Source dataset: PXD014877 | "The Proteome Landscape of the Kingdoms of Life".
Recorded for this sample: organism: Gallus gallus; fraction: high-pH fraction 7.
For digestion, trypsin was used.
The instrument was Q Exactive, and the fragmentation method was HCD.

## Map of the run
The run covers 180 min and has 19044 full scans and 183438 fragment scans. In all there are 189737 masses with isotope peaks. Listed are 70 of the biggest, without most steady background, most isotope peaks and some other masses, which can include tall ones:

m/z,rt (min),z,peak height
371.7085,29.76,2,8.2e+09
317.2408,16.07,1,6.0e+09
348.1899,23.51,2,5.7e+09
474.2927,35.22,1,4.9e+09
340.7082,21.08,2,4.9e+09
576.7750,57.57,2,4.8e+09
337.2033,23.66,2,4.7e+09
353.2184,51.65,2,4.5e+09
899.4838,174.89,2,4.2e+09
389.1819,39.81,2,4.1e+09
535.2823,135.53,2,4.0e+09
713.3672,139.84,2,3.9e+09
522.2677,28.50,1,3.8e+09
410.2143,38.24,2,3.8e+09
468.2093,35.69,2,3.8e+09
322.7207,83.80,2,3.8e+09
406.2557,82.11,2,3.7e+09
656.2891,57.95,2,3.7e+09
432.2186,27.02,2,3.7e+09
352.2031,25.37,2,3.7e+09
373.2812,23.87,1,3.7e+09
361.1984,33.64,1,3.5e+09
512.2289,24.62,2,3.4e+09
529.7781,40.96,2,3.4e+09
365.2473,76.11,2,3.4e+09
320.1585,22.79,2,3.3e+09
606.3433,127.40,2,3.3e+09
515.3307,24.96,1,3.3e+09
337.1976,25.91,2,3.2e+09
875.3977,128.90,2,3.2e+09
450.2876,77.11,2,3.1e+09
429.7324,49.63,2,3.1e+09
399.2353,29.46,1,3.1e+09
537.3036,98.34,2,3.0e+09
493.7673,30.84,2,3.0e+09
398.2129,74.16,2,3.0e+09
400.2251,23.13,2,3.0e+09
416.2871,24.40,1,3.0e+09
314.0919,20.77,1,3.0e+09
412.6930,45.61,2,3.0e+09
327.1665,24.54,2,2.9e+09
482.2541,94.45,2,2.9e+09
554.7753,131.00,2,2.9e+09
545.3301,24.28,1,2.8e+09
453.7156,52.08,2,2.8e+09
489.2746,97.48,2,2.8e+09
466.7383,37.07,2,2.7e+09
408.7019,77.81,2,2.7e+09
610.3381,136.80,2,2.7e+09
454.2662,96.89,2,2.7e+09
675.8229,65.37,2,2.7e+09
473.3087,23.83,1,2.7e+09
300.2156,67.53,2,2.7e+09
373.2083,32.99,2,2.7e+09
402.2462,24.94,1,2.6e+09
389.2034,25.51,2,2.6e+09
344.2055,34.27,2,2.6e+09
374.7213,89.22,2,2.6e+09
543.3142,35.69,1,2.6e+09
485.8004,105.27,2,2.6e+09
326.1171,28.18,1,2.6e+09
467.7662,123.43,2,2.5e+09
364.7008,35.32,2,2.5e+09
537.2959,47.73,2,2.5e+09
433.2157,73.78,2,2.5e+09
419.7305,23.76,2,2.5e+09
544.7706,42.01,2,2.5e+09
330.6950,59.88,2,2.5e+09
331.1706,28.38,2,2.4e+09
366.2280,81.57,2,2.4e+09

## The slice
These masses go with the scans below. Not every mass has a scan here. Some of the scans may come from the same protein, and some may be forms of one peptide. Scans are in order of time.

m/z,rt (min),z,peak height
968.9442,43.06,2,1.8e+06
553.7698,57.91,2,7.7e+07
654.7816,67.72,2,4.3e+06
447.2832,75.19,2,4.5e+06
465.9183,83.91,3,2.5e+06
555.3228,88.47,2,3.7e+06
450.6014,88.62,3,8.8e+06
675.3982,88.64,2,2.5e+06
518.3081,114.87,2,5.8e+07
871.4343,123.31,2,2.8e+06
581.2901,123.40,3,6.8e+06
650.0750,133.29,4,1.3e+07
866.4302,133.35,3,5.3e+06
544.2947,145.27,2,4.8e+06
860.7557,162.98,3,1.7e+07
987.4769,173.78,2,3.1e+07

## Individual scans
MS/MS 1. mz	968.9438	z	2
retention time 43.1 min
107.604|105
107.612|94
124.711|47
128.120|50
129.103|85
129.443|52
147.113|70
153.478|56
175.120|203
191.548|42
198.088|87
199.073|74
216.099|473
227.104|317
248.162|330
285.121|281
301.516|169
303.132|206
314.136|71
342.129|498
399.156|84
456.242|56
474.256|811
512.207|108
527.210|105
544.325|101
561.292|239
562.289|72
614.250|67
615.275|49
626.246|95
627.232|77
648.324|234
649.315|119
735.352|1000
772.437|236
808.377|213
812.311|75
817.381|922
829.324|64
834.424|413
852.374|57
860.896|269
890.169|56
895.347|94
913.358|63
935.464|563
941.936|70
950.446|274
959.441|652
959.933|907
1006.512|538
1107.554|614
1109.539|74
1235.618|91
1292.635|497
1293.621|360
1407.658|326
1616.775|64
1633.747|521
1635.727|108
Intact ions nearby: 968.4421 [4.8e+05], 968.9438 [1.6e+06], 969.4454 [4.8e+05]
Possible sequences:
1) QSSPEDGQTATVSSSPETK via the M+1 peak: 0.99
From: Amyloid beta protein binding family B member 2 (APBB2, A0A8V0YST4)
Explained peaks: 129.103 -> y_1-H2O, 147.113 -> y_1, 198.088 -> b_2-H2O, 199.073 -> b_2-NH3, 216.099 -> b_2, 227.104 -> internal PE, 248.162 -> y_2, 285.121 -> b_3-H2O, 303.132 -> b_3, 314.136 -> internal SPE, 342.129 -> internal PED, 456.242 -> y_4-H2O, 474.256 -> y_4, 512.207 -> b_5-NH3, 527.210 -> internal PEDGQ, 561.292 -> y_5, 626.246 -> b_6-H2O, 627.232 -> b_6-NH3, 648.324 -> y_6, 735.352 -> y_7, 808.377 -> y_16-H2O++, 812.311 -> b_8-NH3, 817.381 -> y_16++, 829.324 -> b_8, 834.424 -> y_8, 852.374 -> y_17-NH3++, 860.896 -> y_17++, 913.358 -> b_9-NH3, 935.464 -> y_9, 959.441 -> parent-H2O++, 959.933 -> parent-NH3++, 1006.512 -> y_10, 1107.554 -> y_11, 1235.618 -> y_12, 1292.635 -> y_13, 1407.658 -> y_14, 1633.747 -> y_16

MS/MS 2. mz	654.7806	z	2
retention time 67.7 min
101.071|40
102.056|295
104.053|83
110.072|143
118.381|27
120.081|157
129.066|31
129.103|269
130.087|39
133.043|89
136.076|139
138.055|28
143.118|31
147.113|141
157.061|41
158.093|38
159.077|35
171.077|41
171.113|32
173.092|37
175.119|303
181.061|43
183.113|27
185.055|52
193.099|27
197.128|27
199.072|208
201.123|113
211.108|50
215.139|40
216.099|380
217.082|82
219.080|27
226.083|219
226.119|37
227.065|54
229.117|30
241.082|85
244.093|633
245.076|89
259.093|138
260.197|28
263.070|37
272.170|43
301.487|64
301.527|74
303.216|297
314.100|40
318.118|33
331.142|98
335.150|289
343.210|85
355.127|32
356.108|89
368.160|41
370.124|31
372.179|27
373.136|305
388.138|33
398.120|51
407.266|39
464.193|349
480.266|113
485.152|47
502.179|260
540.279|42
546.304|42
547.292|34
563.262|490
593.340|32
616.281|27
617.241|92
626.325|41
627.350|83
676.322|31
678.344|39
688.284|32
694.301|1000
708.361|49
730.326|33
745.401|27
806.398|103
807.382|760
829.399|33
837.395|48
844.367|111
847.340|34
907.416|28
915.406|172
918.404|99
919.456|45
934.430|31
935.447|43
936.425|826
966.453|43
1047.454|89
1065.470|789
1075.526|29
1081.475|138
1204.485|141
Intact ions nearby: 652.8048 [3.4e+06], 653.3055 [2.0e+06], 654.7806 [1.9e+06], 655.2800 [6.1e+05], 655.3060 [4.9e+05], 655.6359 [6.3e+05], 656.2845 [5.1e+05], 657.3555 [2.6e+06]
Possible sequences:
1) NEEEIMVEC[Carbamidomethyl]R: 0.99
From: Amyloid beta protein binding family B member 2 (APBB2, A0A8V0YST4)
Explained peaks: 102.056 -> imm(E), 104.053 -> imm(M), 133.043 -> imm(C(cam)), 158.093 -> y_1-NH3, 175.119 -> y_1, 201.123 -> internal VE-CO, 211.108 -> internal VE-H2O, 216.099 -> a_2, 226.083 -> b_2-H2O, 227.065 -> b_2-NH3, 229.117 -> internal VE, 241.082 -> internal EE-H2O, 244.093 -> b_2, 259.093 -> internal EE, 335.150 -> y_2, 355.127 -> b_3-H2O, 356.108 -> b_3-NH3, 370.124 -> internal EEE-H2O, 372.179 -> internal EEI, 373.136 -> b_3, 388.138 -> internal EEE, 464.193 -> y_3, 485.152 -> b_4-NH3, 502.179 -> b_4, 563.262 -> y_4, 694.301 -> y_5, 807.382 -> y_6, 936.425 -> y_7, 1047.454 -> y_8-H2O, 1065.470 -> y_8

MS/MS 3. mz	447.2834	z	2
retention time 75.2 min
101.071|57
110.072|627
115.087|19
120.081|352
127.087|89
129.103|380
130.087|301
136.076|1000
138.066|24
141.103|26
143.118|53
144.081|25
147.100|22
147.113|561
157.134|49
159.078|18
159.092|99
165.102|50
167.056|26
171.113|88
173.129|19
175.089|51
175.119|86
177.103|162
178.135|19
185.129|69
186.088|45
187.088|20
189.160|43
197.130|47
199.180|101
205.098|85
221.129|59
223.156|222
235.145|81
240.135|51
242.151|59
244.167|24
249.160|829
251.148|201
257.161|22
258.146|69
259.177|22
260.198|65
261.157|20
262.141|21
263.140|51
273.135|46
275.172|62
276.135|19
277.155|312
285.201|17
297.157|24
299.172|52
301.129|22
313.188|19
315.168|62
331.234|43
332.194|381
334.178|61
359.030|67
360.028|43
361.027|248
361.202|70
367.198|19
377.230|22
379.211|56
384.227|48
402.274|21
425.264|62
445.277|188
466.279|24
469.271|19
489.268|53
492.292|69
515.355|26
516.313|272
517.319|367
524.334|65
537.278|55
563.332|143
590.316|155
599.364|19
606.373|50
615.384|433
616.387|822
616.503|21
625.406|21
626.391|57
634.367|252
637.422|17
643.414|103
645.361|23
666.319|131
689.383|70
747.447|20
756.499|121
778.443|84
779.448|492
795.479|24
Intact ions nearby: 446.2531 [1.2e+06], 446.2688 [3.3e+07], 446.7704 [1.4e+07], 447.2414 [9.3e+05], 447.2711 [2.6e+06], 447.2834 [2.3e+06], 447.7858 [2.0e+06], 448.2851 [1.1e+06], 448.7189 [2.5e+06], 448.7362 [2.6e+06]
Possible sequences:
1) IHGALAALK: 0.55
2) HIGALAALK: 0.20
3) anything else: 0.25
The peaks leave doubt about the order of one residue pair.
From: FAST kinase domain-containing protein 3, mitochondrial (FASTKD3, Q58CX2, Bos taurus), if the peptide is right
Explained peaks, taking the likeliest candidate: 110.072 -> imm(H), 129.103 -> y_1-H2O, 130.087 -> y_1-NH3, 147.113 -> y_1, 223.156 -> a_2, 242.151 -> internal GAL, 251.148 -> b_2, 260.198 -> y_2, 313.188 -> internal GALA, 331.234 -> y_3, 361.202 -> b_4-H2O, 379.211 -> b_4, 402.274 -> y_4, 492.292 -> b_5, 515.355 -> y_5, 563.332 -> b_6, 606.373 -> a_7, 626.391 -> y_7-NH3, 634.367 -> b_7, 643.414 -> y_7, 747.447 -> b_8

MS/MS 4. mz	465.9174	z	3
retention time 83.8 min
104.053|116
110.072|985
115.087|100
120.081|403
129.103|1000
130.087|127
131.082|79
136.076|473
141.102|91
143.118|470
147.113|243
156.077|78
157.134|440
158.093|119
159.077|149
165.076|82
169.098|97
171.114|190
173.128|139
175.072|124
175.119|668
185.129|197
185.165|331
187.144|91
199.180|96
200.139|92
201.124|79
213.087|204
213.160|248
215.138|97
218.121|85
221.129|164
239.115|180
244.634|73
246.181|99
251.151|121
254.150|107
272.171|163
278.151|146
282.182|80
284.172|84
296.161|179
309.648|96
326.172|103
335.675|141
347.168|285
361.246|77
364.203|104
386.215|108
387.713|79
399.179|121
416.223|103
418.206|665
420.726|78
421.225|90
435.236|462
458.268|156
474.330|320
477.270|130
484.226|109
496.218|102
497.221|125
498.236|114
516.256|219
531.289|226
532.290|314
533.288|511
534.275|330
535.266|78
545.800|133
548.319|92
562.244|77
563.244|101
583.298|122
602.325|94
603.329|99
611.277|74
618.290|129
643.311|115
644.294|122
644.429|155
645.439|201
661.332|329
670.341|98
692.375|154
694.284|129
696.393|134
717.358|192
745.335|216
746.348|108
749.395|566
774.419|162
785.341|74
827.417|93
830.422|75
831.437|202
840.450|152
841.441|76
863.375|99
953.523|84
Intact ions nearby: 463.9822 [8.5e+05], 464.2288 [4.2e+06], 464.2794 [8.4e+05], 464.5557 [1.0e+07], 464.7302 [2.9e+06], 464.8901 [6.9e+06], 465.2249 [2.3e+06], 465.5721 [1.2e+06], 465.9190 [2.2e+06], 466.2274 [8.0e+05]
Possible sequences:
1) HTPPTIGGSLPYR: 0.95
From: Abl interactor 2 (ABI2, Q9NYB9, Homo sapiens)
Explained peaks: 110.072 -> imm(H), 136.076 -> imm(Y), 158.093 -> y_1-NH3, 175.119 -> y_1, 218.121 -> y_3++, 239.115 -> b_2, 278.151 -> internal TPP-H2O, 296.161 -> internal TPP, 418.206 -> y_3-NH3, 435.236 -> y_3, 516.256 -> b_5-H2O, 531.289 -> y_4-NH3, 548.319 -> y_4, 692.375 -> y_6, 749.395 -> y_7, 830.422 -> b_9-H2O
Further peaks fit a co-eluting peptide: DSTHLGLHFNPR (3+), giving 272.171 -> y_2, 386.215 -> y_3, 533.288 -> y_4, 611.277 -> b_6, 670.341 -> y_5, 840.450 -> y_7

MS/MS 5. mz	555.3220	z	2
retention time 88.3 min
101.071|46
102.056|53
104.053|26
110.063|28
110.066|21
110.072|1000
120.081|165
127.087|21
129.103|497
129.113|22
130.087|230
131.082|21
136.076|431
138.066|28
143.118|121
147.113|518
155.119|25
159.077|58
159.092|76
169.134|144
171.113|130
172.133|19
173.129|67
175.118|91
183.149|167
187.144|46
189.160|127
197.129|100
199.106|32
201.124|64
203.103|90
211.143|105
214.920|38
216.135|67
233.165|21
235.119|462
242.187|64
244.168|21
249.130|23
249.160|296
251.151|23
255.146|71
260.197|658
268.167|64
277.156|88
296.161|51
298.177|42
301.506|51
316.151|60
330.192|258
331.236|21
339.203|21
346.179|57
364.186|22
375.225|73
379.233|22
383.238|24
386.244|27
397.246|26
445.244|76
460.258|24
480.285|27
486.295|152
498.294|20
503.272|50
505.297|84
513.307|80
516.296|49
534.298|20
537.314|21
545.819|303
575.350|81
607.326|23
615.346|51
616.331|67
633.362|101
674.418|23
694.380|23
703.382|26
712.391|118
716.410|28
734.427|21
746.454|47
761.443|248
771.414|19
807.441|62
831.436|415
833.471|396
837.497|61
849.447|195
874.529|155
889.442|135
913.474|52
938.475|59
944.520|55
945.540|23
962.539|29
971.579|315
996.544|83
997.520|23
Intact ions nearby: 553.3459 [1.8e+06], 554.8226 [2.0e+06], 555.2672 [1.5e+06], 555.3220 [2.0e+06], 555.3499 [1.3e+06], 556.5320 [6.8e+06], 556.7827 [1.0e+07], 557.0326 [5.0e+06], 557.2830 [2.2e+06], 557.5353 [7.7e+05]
Possible sequences:
1) HPLSVTVDLK via the M+1 peak: 0.99
From: THO complex subunit 5 homolog (THOC5, Q5ZJK1)
Explained peaks: 110.072 -> imm(H), 129.103 -> y_1-H2O, 130.087 -> y_1-NH3, 147.113 -> y_1, 173.129 -> internal LS-CO, 183.149 -> internal PL-CO, 201.124 -> internal LS, 211.143 -> internal PL, 235.119 -> b_2, 242.187 -> y_2-H2O, 260.197 -> y_2, 298.177 -> internal PLS, 316.151 -> internal TVD, 330.192 -> b_3-H2O, 375.225 -> y_3, 397.246 -> internal PLSV, 486.295 -> y_9++, 498.294 -> internal PLSVT, 516.296 -> b_5-H2O, 534.298 -> b_5, 545.819 -> parent-H2O++, 575.350 -> y_5, 674.418 -> y_6, 716.410 -> b_7-H2O, 734.427 -> b_7, 761.443 -> y_7, 831.436 -> b_8-H2O, 849.447 -> b_8, 874.529 -> y_8, 944.520 -> b_9-H2O, 962.539 -> b_9, 971.579 -> y_9

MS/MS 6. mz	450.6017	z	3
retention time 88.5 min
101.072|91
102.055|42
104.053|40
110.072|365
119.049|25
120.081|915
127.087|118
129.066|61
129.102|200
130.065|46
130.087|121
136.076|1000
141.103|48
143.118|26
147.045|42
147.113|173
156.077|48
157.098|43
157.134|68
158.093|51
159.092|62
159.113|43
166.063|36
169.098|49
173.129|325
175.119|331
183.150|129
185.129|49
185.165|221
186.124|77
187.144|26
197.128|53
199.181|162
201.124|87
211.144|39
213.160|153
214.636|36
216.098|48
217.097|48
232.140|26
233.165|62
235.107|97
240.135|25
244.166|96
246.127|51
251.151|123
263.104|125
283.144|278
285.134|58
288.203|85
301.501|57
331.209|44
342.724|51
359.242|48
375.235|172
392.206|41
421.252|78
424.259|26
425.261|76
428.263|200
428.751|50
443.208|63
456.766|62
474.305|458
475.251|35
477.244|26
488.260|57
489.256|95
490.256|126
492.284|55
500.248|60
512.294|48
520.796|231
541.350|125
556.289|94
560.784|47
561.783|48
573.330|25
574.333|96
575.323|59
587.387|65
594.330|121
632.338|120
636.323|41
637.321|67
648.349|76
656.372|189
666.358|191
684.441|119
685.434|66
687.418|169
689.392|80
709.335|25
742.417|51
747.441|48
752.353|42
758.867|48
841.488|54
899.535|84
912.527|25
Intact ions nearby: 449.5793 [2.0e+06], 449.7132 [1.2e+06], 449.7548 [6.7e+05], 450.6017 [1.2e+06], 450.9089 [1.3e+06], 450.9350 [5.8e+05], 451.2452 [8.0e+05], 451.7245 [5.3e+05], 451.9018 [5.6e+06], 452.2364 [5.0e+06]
Possible sequences:
1) TVLHSQPIVSIR: 0.99
From: Amyloid beta protein binding family B member 2 (APBB2, A0A8V0YST4)
Explained peaks: 101.072 -> imm(Q), 110.072 -> imm(H), 158.093 -> y_1-NH3, 173.129 -> a_2, 175.119 -> y_1, 201.124 -> b_2, 288.203 -> y_2, 342.724 -> y_6++, 375.235 -> y_3, 474.305 -> y_4, 587.387 -> y_5, 648.349 -> b_6-H2O, 666.358 -> b_6, 684.441 -> y_6, 899.535 -> y_8

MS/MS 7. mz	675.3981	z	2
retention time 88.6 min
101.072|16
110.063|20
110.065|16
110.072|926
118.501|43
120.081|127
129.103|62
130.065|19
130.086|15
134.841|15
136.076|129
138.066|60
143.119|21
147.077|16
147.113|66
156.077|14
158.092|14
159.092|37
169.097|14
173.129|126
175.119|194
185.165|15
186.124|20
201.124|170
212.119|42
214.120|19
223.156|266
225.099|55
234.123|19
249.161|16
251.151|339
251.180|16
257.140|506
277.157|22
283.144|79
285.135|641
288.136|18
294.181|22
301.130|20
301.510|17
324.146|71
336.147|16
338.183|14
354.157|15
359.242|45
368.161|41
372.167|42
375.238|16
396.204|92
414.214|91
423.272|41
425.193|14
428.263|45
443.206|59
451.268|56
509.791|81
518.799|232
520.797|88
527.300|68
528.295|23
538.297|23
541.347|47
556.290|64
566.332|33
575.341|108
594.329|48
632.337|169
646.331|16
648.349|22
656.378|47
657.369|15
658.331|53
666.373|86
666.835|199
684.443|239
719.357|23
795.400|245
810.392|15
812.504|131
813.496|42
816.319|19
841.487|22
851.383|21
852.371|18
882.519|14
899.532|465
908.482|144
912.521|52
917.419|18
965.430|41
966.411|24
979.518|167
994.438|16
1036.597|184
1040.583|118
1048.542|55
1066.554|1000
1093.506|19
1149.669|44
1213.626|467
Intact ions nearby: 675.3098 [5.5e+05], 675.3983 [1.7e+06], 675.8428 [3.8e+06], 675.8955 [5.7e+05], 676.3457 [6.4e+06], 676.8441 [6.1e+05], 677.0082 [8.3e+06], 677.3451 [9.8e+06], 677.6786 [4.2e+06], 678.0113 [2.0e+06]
The same neutral mass as scan 6, at another charge and at about the same time. The peaks in common include scan 6's b_2, y_1, y_3, y_6 and y_8.
Possible sequences:
1) TVLHSQPIVSIR: 0.99
From: Amyloid beta protein binding family B member 2 (APBB2, A0A8V0YST4)
Explained peaks: 101.072 -> imm(Q), 110.072 -> imm(H), 158.092 -> y_1-NH3, 173.129 -> a_2, 175.119 -> y_1, 201.124 -> b_2, 338.183 -> internal LHS, 375.238 -> y_3, 423.272 -> a_4, 451.268 -> b_4, 509.791 -> y_9-H2O++, 518.799 -> y_9++, 538.297 -> b_5, 566.332 -> y_10-H2O++, 575.341 -> y_10++, 648.349 -> b_6-H2O, 684.443 -> y_6, 812.504 -> y_7, 899.532 -> y_8, 1036.597 -> y_9, 1149.669 -> y_10
Further peaks fit a co-eluting peptide: HFSALYGSEALR (2+), giving 285.135 -> b_2, 359.242 -> y_3, 372.167 -> b_3, 443.206 -> b_4, 556.290 -> b_5, 632.337 -> y_6, 719.357 -> b_6, 795.400 -> y_7, 908.482 -> y_8, 979.518 -> y_9, 1066.554 -> y_10, 1213.626 -> y_11

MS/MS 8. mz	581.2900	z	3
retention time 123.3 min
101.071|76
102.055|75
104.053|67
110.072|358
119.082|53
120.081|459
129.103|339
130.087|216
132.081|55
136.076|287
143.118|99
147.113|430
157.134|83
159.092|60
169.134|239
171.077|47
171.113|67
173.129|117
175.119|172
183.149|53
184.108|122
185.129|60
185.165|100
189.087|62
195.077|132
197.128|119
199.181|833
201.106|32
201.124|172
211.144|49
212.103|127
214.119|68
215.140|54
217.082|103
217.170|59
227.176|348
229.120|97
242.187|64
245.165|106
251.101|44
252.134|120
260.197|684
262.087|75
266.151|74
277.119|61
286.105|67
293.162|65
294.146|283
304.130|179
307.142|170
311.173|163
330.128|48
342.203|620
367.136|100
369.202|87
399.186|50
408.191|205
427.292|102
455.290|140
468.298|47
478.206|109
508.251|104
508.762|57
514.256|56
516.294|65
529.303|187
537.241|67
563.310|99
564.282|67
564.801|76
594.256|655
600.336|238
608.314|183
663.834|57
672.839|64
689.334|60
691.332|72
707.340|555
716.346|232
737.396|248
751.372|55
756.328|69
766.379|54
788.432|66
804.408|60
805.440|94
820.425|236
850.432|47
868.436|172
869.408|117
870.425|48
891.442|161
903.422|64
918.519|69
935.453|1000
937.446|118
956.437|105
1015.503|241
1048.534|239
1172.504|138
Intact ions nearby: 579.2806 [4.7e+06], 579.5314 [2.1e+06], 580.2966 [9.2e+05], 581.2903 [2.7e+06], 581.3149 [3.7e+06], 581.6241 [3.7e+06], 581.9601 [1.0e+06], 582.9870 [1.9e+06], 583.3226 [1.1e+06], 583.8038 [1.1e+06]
Possible sequences:
1) NPVSESIFMHAGPDLK: 0.99
From: Ganglioside induced differentiation associated protein 2 (GDAP2, A0A8V0ZUK7)
Explained peaks: 102.055 -> imm(E), 104.053 -> imm(M), 110.072 -> imm(H), 120.081 -> imm(F), 129.103 -> y_1-H2O, 130.087 -> y_1-NH3, 147.113 -> y_1, 184.108 -> a_2, 195.077 -> b_2-NH3, 212.103 -> b_2, 242.187 -> y_2-H2O, 260.197 -> y_2, 293.162 -> b_3-H2O, 294.146 -> b_3-NH3, 311.173 -> b_3, 369.202 -> y_7++, 508.251 -> y_9++, 529.303 -> y_5, 564.801 -> y_10++, 600.336 -> y_6, 608.314 -> y_11++, 663.834 -> y_12-H2O++, 672.839 -> y_12++, 707.340 -> y_13-H2O++, 716.346 -> y_13++, 737.396 -> y_7, 850.432 -> y_8-H2O, 868.436 -> y_8, 1015.503 -> y_9
Further peaks fit a co-eluting peptide: ILDILGETC[Carbamidomethyl]K (2+), giving 227.176 -> b_2, 307.142 -> y_2, 342.203 -> b_3, 408.191 -> y_3, 455.290 -> b_4, 594.256 -> y_5, 820.425 -> y_7, 935.453 -> y_8, 1048.534 -> y_9

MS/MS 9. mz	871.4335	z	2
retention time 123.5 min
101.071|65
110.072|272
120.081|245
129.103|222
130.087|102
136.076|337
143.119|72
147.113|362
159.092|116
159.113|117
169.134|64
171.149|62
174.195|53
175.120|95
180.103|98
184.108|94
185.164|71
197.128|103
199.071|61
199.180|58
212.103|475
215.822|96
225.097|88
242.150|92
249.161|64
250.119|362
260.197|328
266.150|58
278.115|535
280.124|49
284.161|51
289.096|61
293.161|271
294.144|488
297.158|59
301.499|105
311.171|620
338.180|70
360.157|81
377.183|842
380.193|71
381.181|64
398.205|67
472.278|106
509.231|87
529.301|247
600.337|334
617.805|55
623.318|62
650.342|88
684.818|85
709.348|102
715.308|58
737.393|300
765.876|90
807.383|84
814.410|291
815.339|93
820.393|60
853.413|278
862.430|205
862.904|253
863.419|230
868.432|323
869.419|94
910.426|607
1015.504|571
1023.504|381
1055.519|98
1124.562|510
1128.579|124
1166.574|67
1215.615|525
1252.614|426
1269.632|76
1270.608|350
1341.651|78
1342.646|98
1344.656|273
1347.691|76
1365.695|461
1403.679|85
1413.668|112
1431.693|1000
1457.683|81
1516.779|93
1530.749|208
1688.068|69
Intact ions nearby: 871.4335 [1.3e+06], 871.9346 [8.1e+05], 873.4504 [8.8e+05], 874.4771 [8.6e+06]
Same neutral mass as scan 8, in a different charge state and at about the same time. Shared peaks include scan 8's b_3, y_1, y_2, y_5, y_6, y_7, y_8 and y_9.
Possible sequences:
1) NPVSESIFMHAGPDLK: 0.99
From: Ganglioside induced differentiation associated protein 2 (GDAP2, A0A8V0ZUK7)
Explained peaks: 110.072 -> imm(H), 120.081 -> imm(F), 129.103 -> y_1-H2O, 130.087 -> y_1-NH3, 147.113 -> y_1, 169.134 -> internal PV-CO, 184.108 -> a_2, 197.128 -> internal PV, 212.103 -> b_2, 260.197 -> y_2, 266.150 -> internal PVS-H2O, 284.161 -> internal PVS, 293.161 -> b_3-H2O, 294.144 -> b_3-NH3, 311.171 -> b_3, 380.193 -> b_4-H2O, 381.181 -> b_4-NH3, 398.205 -> b_4, 472.278 -> y_4, 509.231 -> b_5-H2O, 529.301 -> y_5, 600.337 -> y_6, 709.348 -> b_7-H2O, 737.393 -> y_7, 765.876 -> y_14++, 814.410 -> y_15++, 862.430 -> parent-H2O++, 862.904 -> parent-NH3++, 868.432 -> y_8, 1015.504 -> y_9, 1128.579 -> y_10, 1215.615 -> y_11, 1270.608 -> b_12, 1344.656 -> y_12, 1413.668 -> y_13-H2O, 1431.693 -> y_13, 1530.749 -> y_14

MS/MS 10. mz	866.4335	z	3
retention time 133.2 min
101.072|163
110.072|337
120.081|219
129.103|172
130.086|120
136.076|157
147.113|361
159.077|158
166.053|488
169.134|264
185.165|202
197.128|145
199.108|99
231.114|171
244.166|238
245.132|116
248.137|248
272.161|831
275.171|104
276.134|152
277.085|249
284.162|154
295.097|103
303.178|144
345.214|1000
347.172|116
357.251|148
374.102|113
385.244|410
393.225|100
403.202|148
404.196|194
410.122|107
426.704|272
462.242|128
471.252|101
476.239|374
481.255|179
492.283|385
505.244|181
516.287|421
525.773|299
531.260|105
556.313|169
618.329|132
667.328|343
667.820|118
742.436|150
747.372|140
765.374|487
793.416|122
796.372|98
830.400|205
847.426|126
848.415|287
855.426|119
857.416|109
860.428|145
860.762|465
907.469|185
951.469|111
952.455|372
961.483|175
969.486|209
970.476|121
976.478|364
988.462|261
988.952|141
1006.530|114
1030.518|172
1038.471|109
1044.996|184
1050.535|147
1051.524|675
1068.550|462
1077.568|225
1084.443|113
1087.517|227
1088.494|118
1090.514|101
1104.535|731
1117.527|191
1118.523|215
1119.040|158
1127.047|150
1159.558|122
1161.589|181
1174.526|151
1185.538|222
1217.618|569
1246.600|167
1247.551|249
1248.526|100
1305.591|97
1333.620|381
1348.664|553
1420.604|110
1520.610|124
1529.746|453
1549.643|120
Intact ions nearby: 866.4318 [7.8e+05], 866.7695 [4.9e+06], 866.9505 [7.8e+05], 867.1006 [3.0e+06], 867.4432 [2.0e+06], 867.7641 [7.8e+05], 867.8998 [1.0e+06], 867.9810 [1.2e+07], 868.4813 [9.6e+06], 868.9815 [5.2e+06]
Possible sequences:
1) QFASLEHGVVPVSSEC[Carbamidomethyl]QHLFPTK: 0.99
From: THO complex subunit 5 homolog (THOC5, Q5ZJK1)
Explained peaks: 101.072 -> a_1, 110.072 -> imm(H), 120.081 -> imm(F), 129.103 -> y_1-H2O, 130.086 -> y_1-NH3, 147.113 -> y_1, 159.077 -> internal AS, 169.134 -> internal VP-CO, 197.128 -> internal VP, 199.108 -> internal PT, 248.137 -> a_2, 272.161 -> internal ASL, 276.134 -> b_2, 284.162 -> internal PVS, 345.214 -> y_3, 347.172 -> b_3, 393.225 -> internal HGVV, 426.704 -> b_8-H2O++, 476.239 -> b_9-H2O++, 492.283 -> y_4, 525.773 -> b_10-H2O++, 742.436 -> y_6, 765.374 -> y_13++, 796.372 -> b_7-NH3, 860.428 -> parent-H2O+++, 860.762 -> parent-NH3+++, 951.469 -> b_9-H2O, 952.455 -> b_9-NH3, 961.483 -> y_17++, 969.486 -> b_9, 988.462 -> b_18-NH3++, 1030.518 -> y_8, 1044.996 -> b_19-NH3++, 1050.535 -> b_10-H2O, 1051.524 -> b_10-NH3, 1068.550 -> b_10, 1118.523 -> b_20-NH3++, 1127.047 -> b_20++, 1159.558 -> y_9, 1161.589 -> y_21++, 1246.600 -> y_10, 1333.620 -> y_11, 1529.746 -> y_13

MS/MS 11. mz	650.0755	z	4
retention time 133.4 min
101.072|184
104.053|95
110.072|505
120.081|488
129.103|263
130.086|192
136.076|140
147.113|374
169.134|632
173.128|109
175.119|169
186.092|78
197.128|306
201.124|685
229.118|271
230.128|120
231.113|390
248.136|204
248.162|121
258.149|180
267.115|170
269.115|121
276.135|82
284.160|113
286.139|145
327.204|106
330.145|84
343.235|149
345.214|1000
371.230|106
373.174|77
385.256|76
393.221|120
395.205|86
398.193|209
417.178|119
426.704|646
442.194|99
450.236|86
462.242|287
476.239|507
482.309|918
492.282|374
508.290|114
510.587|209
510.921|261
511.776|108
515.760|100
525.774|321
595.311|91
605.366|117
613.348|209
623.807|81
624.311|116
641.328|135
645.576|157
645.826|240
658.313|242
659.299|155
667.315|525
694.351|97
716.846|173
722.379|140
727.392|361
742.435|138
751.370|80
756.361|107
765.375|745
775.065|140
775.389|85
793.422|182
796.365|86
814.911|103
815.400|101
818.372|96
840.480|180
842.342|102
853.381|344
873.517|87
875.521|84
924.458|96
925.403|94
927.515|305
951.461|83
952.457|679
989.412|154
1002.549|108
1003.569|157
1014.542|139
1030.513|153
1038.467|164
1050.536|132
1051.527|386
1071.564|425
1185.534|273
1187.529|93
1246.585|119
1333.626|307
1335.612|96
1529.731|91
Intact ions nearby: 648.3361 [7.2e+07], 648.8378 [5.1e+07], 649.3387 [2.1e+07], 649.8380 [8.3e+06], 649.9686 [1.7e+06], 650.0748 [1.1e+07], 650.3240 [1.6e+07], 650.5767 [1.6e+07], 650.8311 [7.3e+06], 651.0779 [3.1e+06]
Same neutral mass as scan 10, in a different charge state and at about the same time. Recurring here: that scan's y_3, y_4, y_6, y_8, y_10, y_11, y_13 and y_13++.
Possible sequences:
1) QFASLEHGVVPVSSEC[Carbamidomethyl]QHLFPTK: 0.99
From: THO complex subunit 5 homolog (THOC5, Q5ZJK1)
Explained peaks: 101.072 -> a_1, 110.072 -> imm(H), 120.081 -> imm(F), 129.103 -> y_1-H2O, 130.086 -> y_1-NH3, 147.113 -> y_1, 169.134 -> internal VP-CO, 173.128 -> internal SL-CO, 197.128 -> internal VP, 201.124 -> internal SL, 248.136 -> a_2, 248.162 -> y_2, 276.135 -> b_2, 284.160 -> internal PVS, 327.204 -> y_3-H2O, 330.145 -> b_3-NH3, 345.214 -> y_3, 398.193 -> b_7-H2O++, 417.178 -> b_4-NH3, 426.704 -> b_8-H2O++, 476.239 -> b_9-H2O++, 492.282 -> y_4, 510.587 -> y_13+++, 510.921 -> y_13+++ 13C, 515.760 -> y_8++, 525.774 -> b_10-H2O++, 605.366 -> y_5, 623.807 -> y_10++, 624.311 -> y_10++ 13C, 641.328 -> y_17+++, 645.576 -> parent-H2O++++, 645.826 -> parent-NH3++++, 658.313 -> b_6-H2O, 659.299 -> b_6-NH3, 667.315 -> y_11++, 716.846 -> y_12++, 742.435 -> y_6, 756.361 -> y_13-H2O++, 765.375 -> y_13++, 775.389 -> b_15-H2O++, 796.365 -> b_7-NH3, 814.911 -> y_14++, 853.381 -> b_8-NH3, 951.461 -> b_9-H2O, 952.457 -> b_9-NH3, 1030.513 -> y_8, 1050.536 -> b_10-H2O, 1051.527 -> b_10-NH3, 1246.585 -> y_10, 1333.626 -> y_11, 1529.731 -> y_13

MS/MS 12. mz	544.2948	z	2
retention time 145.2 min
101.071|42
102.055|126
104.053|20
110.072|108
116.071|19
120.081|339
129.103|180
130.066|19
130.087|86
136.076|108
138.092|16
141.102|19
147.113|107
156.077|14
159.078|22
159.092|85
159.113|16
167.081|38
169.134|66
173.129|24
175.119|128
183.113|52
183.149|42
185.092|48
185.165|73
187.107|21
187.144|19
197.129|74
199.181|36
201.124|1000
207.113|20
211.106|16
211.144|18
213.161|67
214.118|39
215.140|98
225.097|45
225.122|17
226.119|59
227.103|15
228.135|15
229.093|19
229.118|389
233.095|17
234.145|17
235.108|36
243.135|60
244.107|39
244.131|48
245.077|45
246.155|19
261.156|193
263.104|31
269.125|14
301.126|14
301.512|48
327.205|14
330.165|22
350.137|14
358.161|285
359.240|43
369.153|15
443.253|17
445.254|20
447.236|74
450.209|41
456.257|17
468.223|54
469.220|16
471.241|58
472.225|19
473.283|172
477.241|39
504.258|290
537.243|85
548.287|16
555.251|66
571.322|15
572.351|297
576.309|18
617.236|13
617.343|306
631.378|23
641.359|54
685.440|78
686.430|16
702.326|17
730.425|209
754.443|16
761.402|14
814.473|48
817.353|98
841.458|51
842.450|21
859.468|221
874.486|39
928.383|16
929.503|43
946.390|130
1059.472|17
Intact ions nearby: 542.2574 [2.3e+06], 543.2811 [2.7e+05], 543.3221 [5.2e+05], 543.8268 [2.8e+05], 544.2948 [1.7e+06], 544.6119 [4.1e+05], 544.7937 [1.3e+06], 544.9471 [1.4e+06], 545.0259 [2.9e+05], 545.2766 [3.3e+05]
Possible sequences:
1) DLEILGWNK: 0.98
From: E3 ubiquitin-protein ligase FANCL (FANCL, A0A8V0YT00)
Explained peaks: 102.055 -> imm(E), 129.103 -> y_1-H2O, 130.087 -> y_1-NH3, 147.113 -> y_1, 159.092 -> imm(W), 201.124 -> a_2, 211.106 -> b_2-H2O, 215.140 -> internal LE-CO, 225.122 -> internal LE-H2O, 229.118 -> b_2, 243.135 -> internal LE, 244.107 -> internal GW, 244.131 -> y_2-NH3, 261.156 -> y_2, 330.165 -> a_3, 358.161 -> b_3, 443.253 -> a_4, 447.236 -> y_3, 471.241 -> b_4, 504.258 -> y_4, 617.343 -> y_5, 730.425 -> y_6, 841.458 -> y_7-H2O, 842.450 -> y_7-NH3, 859.468 -> y_7
Further peaks fit a co-eluting peptide: HSGSVSFDEIVNIAR (3+), giving 175.119 -> y_1, 225.097 -> b_2, 246.155 -> y_2, 359.240 -> y_3, 369.153 -> b_4, 468.223 -> b_5, 473.283 -> y_4, 555.251 -> b_6, 572.351 -> y_5, 685.440 -> y_6, 702.326 -> b_7, 817.353 -> b_8, 929.503 -> y_8, 946.390 -> b_9, 1059.472 -> b_10

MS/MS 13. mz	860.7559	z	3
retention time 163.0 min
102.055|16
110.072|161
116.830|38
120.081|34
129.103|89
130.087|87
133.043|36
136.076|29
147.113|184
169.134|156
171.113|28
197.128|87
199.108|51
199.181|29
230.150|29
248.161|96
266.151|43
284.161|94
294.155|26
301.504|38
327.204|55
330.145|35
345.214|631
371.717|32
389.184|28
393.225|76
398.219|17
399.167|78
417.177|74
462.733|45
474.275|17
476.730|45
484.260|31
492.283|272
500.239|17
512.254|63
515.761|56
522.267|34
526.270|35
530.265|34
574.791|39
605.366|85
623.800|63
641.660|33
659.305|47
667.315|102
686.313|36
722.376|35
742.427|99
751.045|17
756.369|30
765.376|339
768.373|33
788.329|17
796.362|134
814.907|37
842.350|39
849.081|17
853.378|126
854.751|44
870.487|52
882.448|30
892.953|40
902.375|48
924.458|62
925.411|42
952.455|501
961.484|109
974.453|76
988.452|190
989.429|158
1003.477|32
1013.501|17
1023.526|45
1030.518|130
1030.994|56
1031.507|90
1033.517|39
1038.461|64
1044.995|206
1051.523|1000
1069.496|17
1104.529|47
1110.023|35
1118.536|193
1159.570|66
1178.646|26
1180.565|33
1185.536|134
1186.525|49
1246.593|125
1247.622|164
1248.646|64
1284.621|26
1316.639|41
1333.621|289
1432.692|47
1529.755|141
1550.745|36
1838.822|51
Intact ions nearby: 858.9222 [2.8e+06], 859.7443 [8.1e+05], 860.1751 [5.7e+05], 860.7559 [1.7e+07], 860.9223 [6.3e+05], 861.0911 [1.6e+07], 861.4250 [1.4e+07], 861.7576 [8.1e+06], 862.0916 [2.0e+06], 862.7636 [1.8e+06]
Against scan 11, this peptide measures about 17.03 Da lighter. Shared peaks include that scan's y_8++, y_10, y_10++, y_11, y_11++, y_13, y_13++ and y_14++.
Possible sequences:
1) [Gln->pyro-Glu]-QFASLEHGVVPVSSEC[Carbamidomethyl]QHLFPTK: 0.99
From: THO complex subunit 5 homolog (THOC5, Q5ZJK1)
Explained peaks: 102.055 -> imm(E), 110.072 -> imm(H), 120.081 -> imm(F), 129.103 -> y_1-H2O, 130.087 -> y_1-NH3, 133.043 -> imm(C(cam)), 147.113 -> y_1, 169.134 -> internal VP-CO, 171.113 -> internal PT-CO, 197.128 -> internal VP, 199.108 -> internal PT, 230.150 -> y_2-H2O, 248.161 -> y_2, 266.151 -> internal PVS-H2O, 284.161 -> internal PVS, 294.155 -> internal HGV, 327.204 -> y_3-H2O, 330.145 -> b_3, 345.214 -> y_3, 371.717 -> y_6++, 389.184 -> a_4, 393.225 -> internal HGVV, 398.219 -> internal HLF, 399.167 -> b_4-H2O, 417.177 -> b_4, 474.275 -> y_4-H2O, 476.730 -> b_9++, 492.283 -> y_4, 500.239 -> internal PVSSE, 512.254 -> b_5-H2O, 515.761 -> y_8++, 526.270 -> b_10++, 530.265 -> b_5, 574.791 -> b_11++, 605.366 -> y_5, 623.800 -> y_10++, 659.305 -> b_6, 667.315 -> y_11++, 742.427 -> y_6, 751.045 -> y_20+++, 756.369 -> y_13-H2O++, 765.376 -> y_13++, 768.373 -> a_7, 796.362 -> b_7, 814.907 -> y_14++, 853.378 -> b_8, 854.751 -> parent-H2O+++, 870.487 -> y_7, 892.953 -> y_16++, 924.458 -> a_9, 952.455 -> b_9, 961.484 -> y_17++, 988.452 -> b_18++, 1023.526 -> a_10, 1030.518 -> y_8, 1033.517 -> b_10-H2O, 1044.995 -> b_19++, 1051.523 -> b_10, 1110.023 -> b_20-NH3++, 1118.536 -> b_20++, 1246.593 -> y_10, 1333.621 -> y_11, 1432.692 -> y_12, 1529.755 -> y_13, 1550.745 -> b_15

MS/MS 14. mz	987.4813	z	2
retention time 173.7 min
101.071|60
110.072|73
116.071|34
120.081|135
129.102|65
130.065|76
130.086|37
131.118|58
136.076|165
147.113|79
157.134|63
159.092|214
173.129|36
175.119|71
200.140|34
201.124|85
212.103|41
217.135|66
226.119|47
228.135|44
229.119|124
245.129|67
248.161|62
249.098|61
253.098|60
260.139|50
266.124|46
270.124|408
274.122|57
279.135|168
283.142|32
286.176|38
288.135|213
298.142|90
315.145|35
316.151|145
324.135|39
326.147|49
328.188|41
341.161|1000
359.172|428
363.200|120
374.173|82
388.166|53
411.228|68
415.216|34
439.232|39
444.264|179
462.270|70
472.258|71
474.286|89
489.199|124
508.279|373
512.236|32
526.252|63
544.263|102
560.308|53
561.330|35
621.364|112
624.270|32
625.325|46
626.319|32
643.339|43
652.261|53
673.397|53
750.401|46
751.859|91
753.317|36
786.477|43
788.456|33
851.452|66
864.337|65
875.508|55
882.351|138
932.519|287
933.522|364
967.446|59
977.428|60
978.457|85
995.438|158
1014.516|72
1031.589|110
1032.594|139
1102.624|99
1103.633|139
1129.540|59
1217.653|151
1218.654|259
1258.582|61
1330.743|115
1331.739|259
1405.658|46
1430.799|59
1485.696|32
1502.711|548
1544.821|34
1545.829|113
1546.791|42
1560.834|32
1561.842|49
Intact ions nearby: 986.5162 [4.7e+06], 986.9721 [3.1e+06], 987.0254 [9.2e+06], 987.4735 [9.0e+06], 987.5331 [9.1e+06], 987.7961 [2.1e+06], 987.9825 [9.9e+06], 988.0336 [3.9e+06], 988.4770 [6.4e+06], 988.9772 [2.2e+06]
Possible sequences:
1) WTAIPFEDYTELPYTK: 0.99
From: THO complex subunit 5 homolog (THOC5, Q5ZJK1)
Explained peaks: 120.081 -> imm(F), 129.102 -> y_1-H2O, 130.086 -> y_1-NH3, 136.076 -> imm(Y), 147.113 -> y_1, 159.092 -> imm(W), 217.135 -> internal PF-CO, 245.129 -> internal PF, 248.161 -> y_2, 260.139 -> a_2, 270.124 -> b_2-H2O, 286.176 -> internal TAI, 288.135 -> b_2, 341.161 -> b_3-H2O, 359.172 -> b_3, 374.173 -> internal PFE, 411.228 -> y_3, 444.264 -> a_4, 472.258 -> b_4, 489.199 -> internal PFED, 508.279 -> y_4, 621.364 -> y_5, 652.261 -> internal PFEDY, 750.401 -> y_6, 751.859 -> y_12++, 851.452 -> y_7, 1014.516 -> y_8, 1129.540 -> y_9, 1258.582 -> y_10, 1405.658 -> y_11, 1485.696 -> y_12-NH3, 1502.711 -> y_12

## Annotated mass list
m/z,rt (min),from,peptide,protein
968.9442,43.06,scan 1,QSSPEDGQTATVSSSPETK via the M+1 peak,APBB2
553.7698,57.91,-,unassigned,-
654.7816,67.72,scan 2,NEEEIMVEC[Carbamidomethyl]R,APBB2
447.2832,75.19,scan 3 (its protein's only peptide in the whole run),IHGALAALK (uncertain),"FASTKD3, if the peptide is right (rests on one peptide)"
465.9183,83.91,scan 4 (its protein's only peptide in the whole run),HTPPTIGGSLPYR,ABI2 (rests on one peptide)
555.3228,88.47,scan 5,HPLSVTVDLK via the M+1 peak,THOC5
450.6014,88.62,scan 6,TVLHSQPIVSIR,APBB2
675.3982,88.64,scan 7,TVLHSQPIVSIR,APBB2
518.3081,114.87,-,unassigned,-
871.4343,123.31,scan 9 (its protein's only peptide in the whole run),NPVSESIFMHAGPDLK,GDAP2 (rests on one peptide)
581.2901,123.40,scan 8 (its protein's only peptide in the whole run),NPVSESIFMHAGPDLK,GDAP2 (rests on one peptide)
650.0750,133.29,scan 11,QFASLEHGVVPVSSEC[Carbamidomethyl]QHLFPTK,THOC5
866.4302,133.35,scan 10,QFASLEHGVVPVSSEC[Carbamidomethyl]QHLFPTK,THOC5
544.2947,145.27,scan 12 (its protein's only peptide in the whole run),DLEILGWNK,FANCL (rests on one peptide)
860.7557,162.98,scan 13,[Gln->pyro-Glu]-QFASLEHGVVPVSSEC[Carbamidomethyl]QHLFPTK,THOC5
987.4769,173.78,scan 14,WTAIPFEDYTELPYTK,THOC5

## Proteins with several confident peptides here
- Scans 1, 2, 6 and 7: 3 peptides of Amyloid beta protein binding family B member 2 (APBB2, A0A8V0YST4). These scans cover residues 219-237, 493-504 and 651-660 of its 765 residues.
- Scans 5, 10, 11, 13 and 14: 3 peptides of THO complex subunit 5 homolog (THOC5, Q5ZJK1). These scans cover residues 343-352, 507-529 and 537-552 of its 698 residues.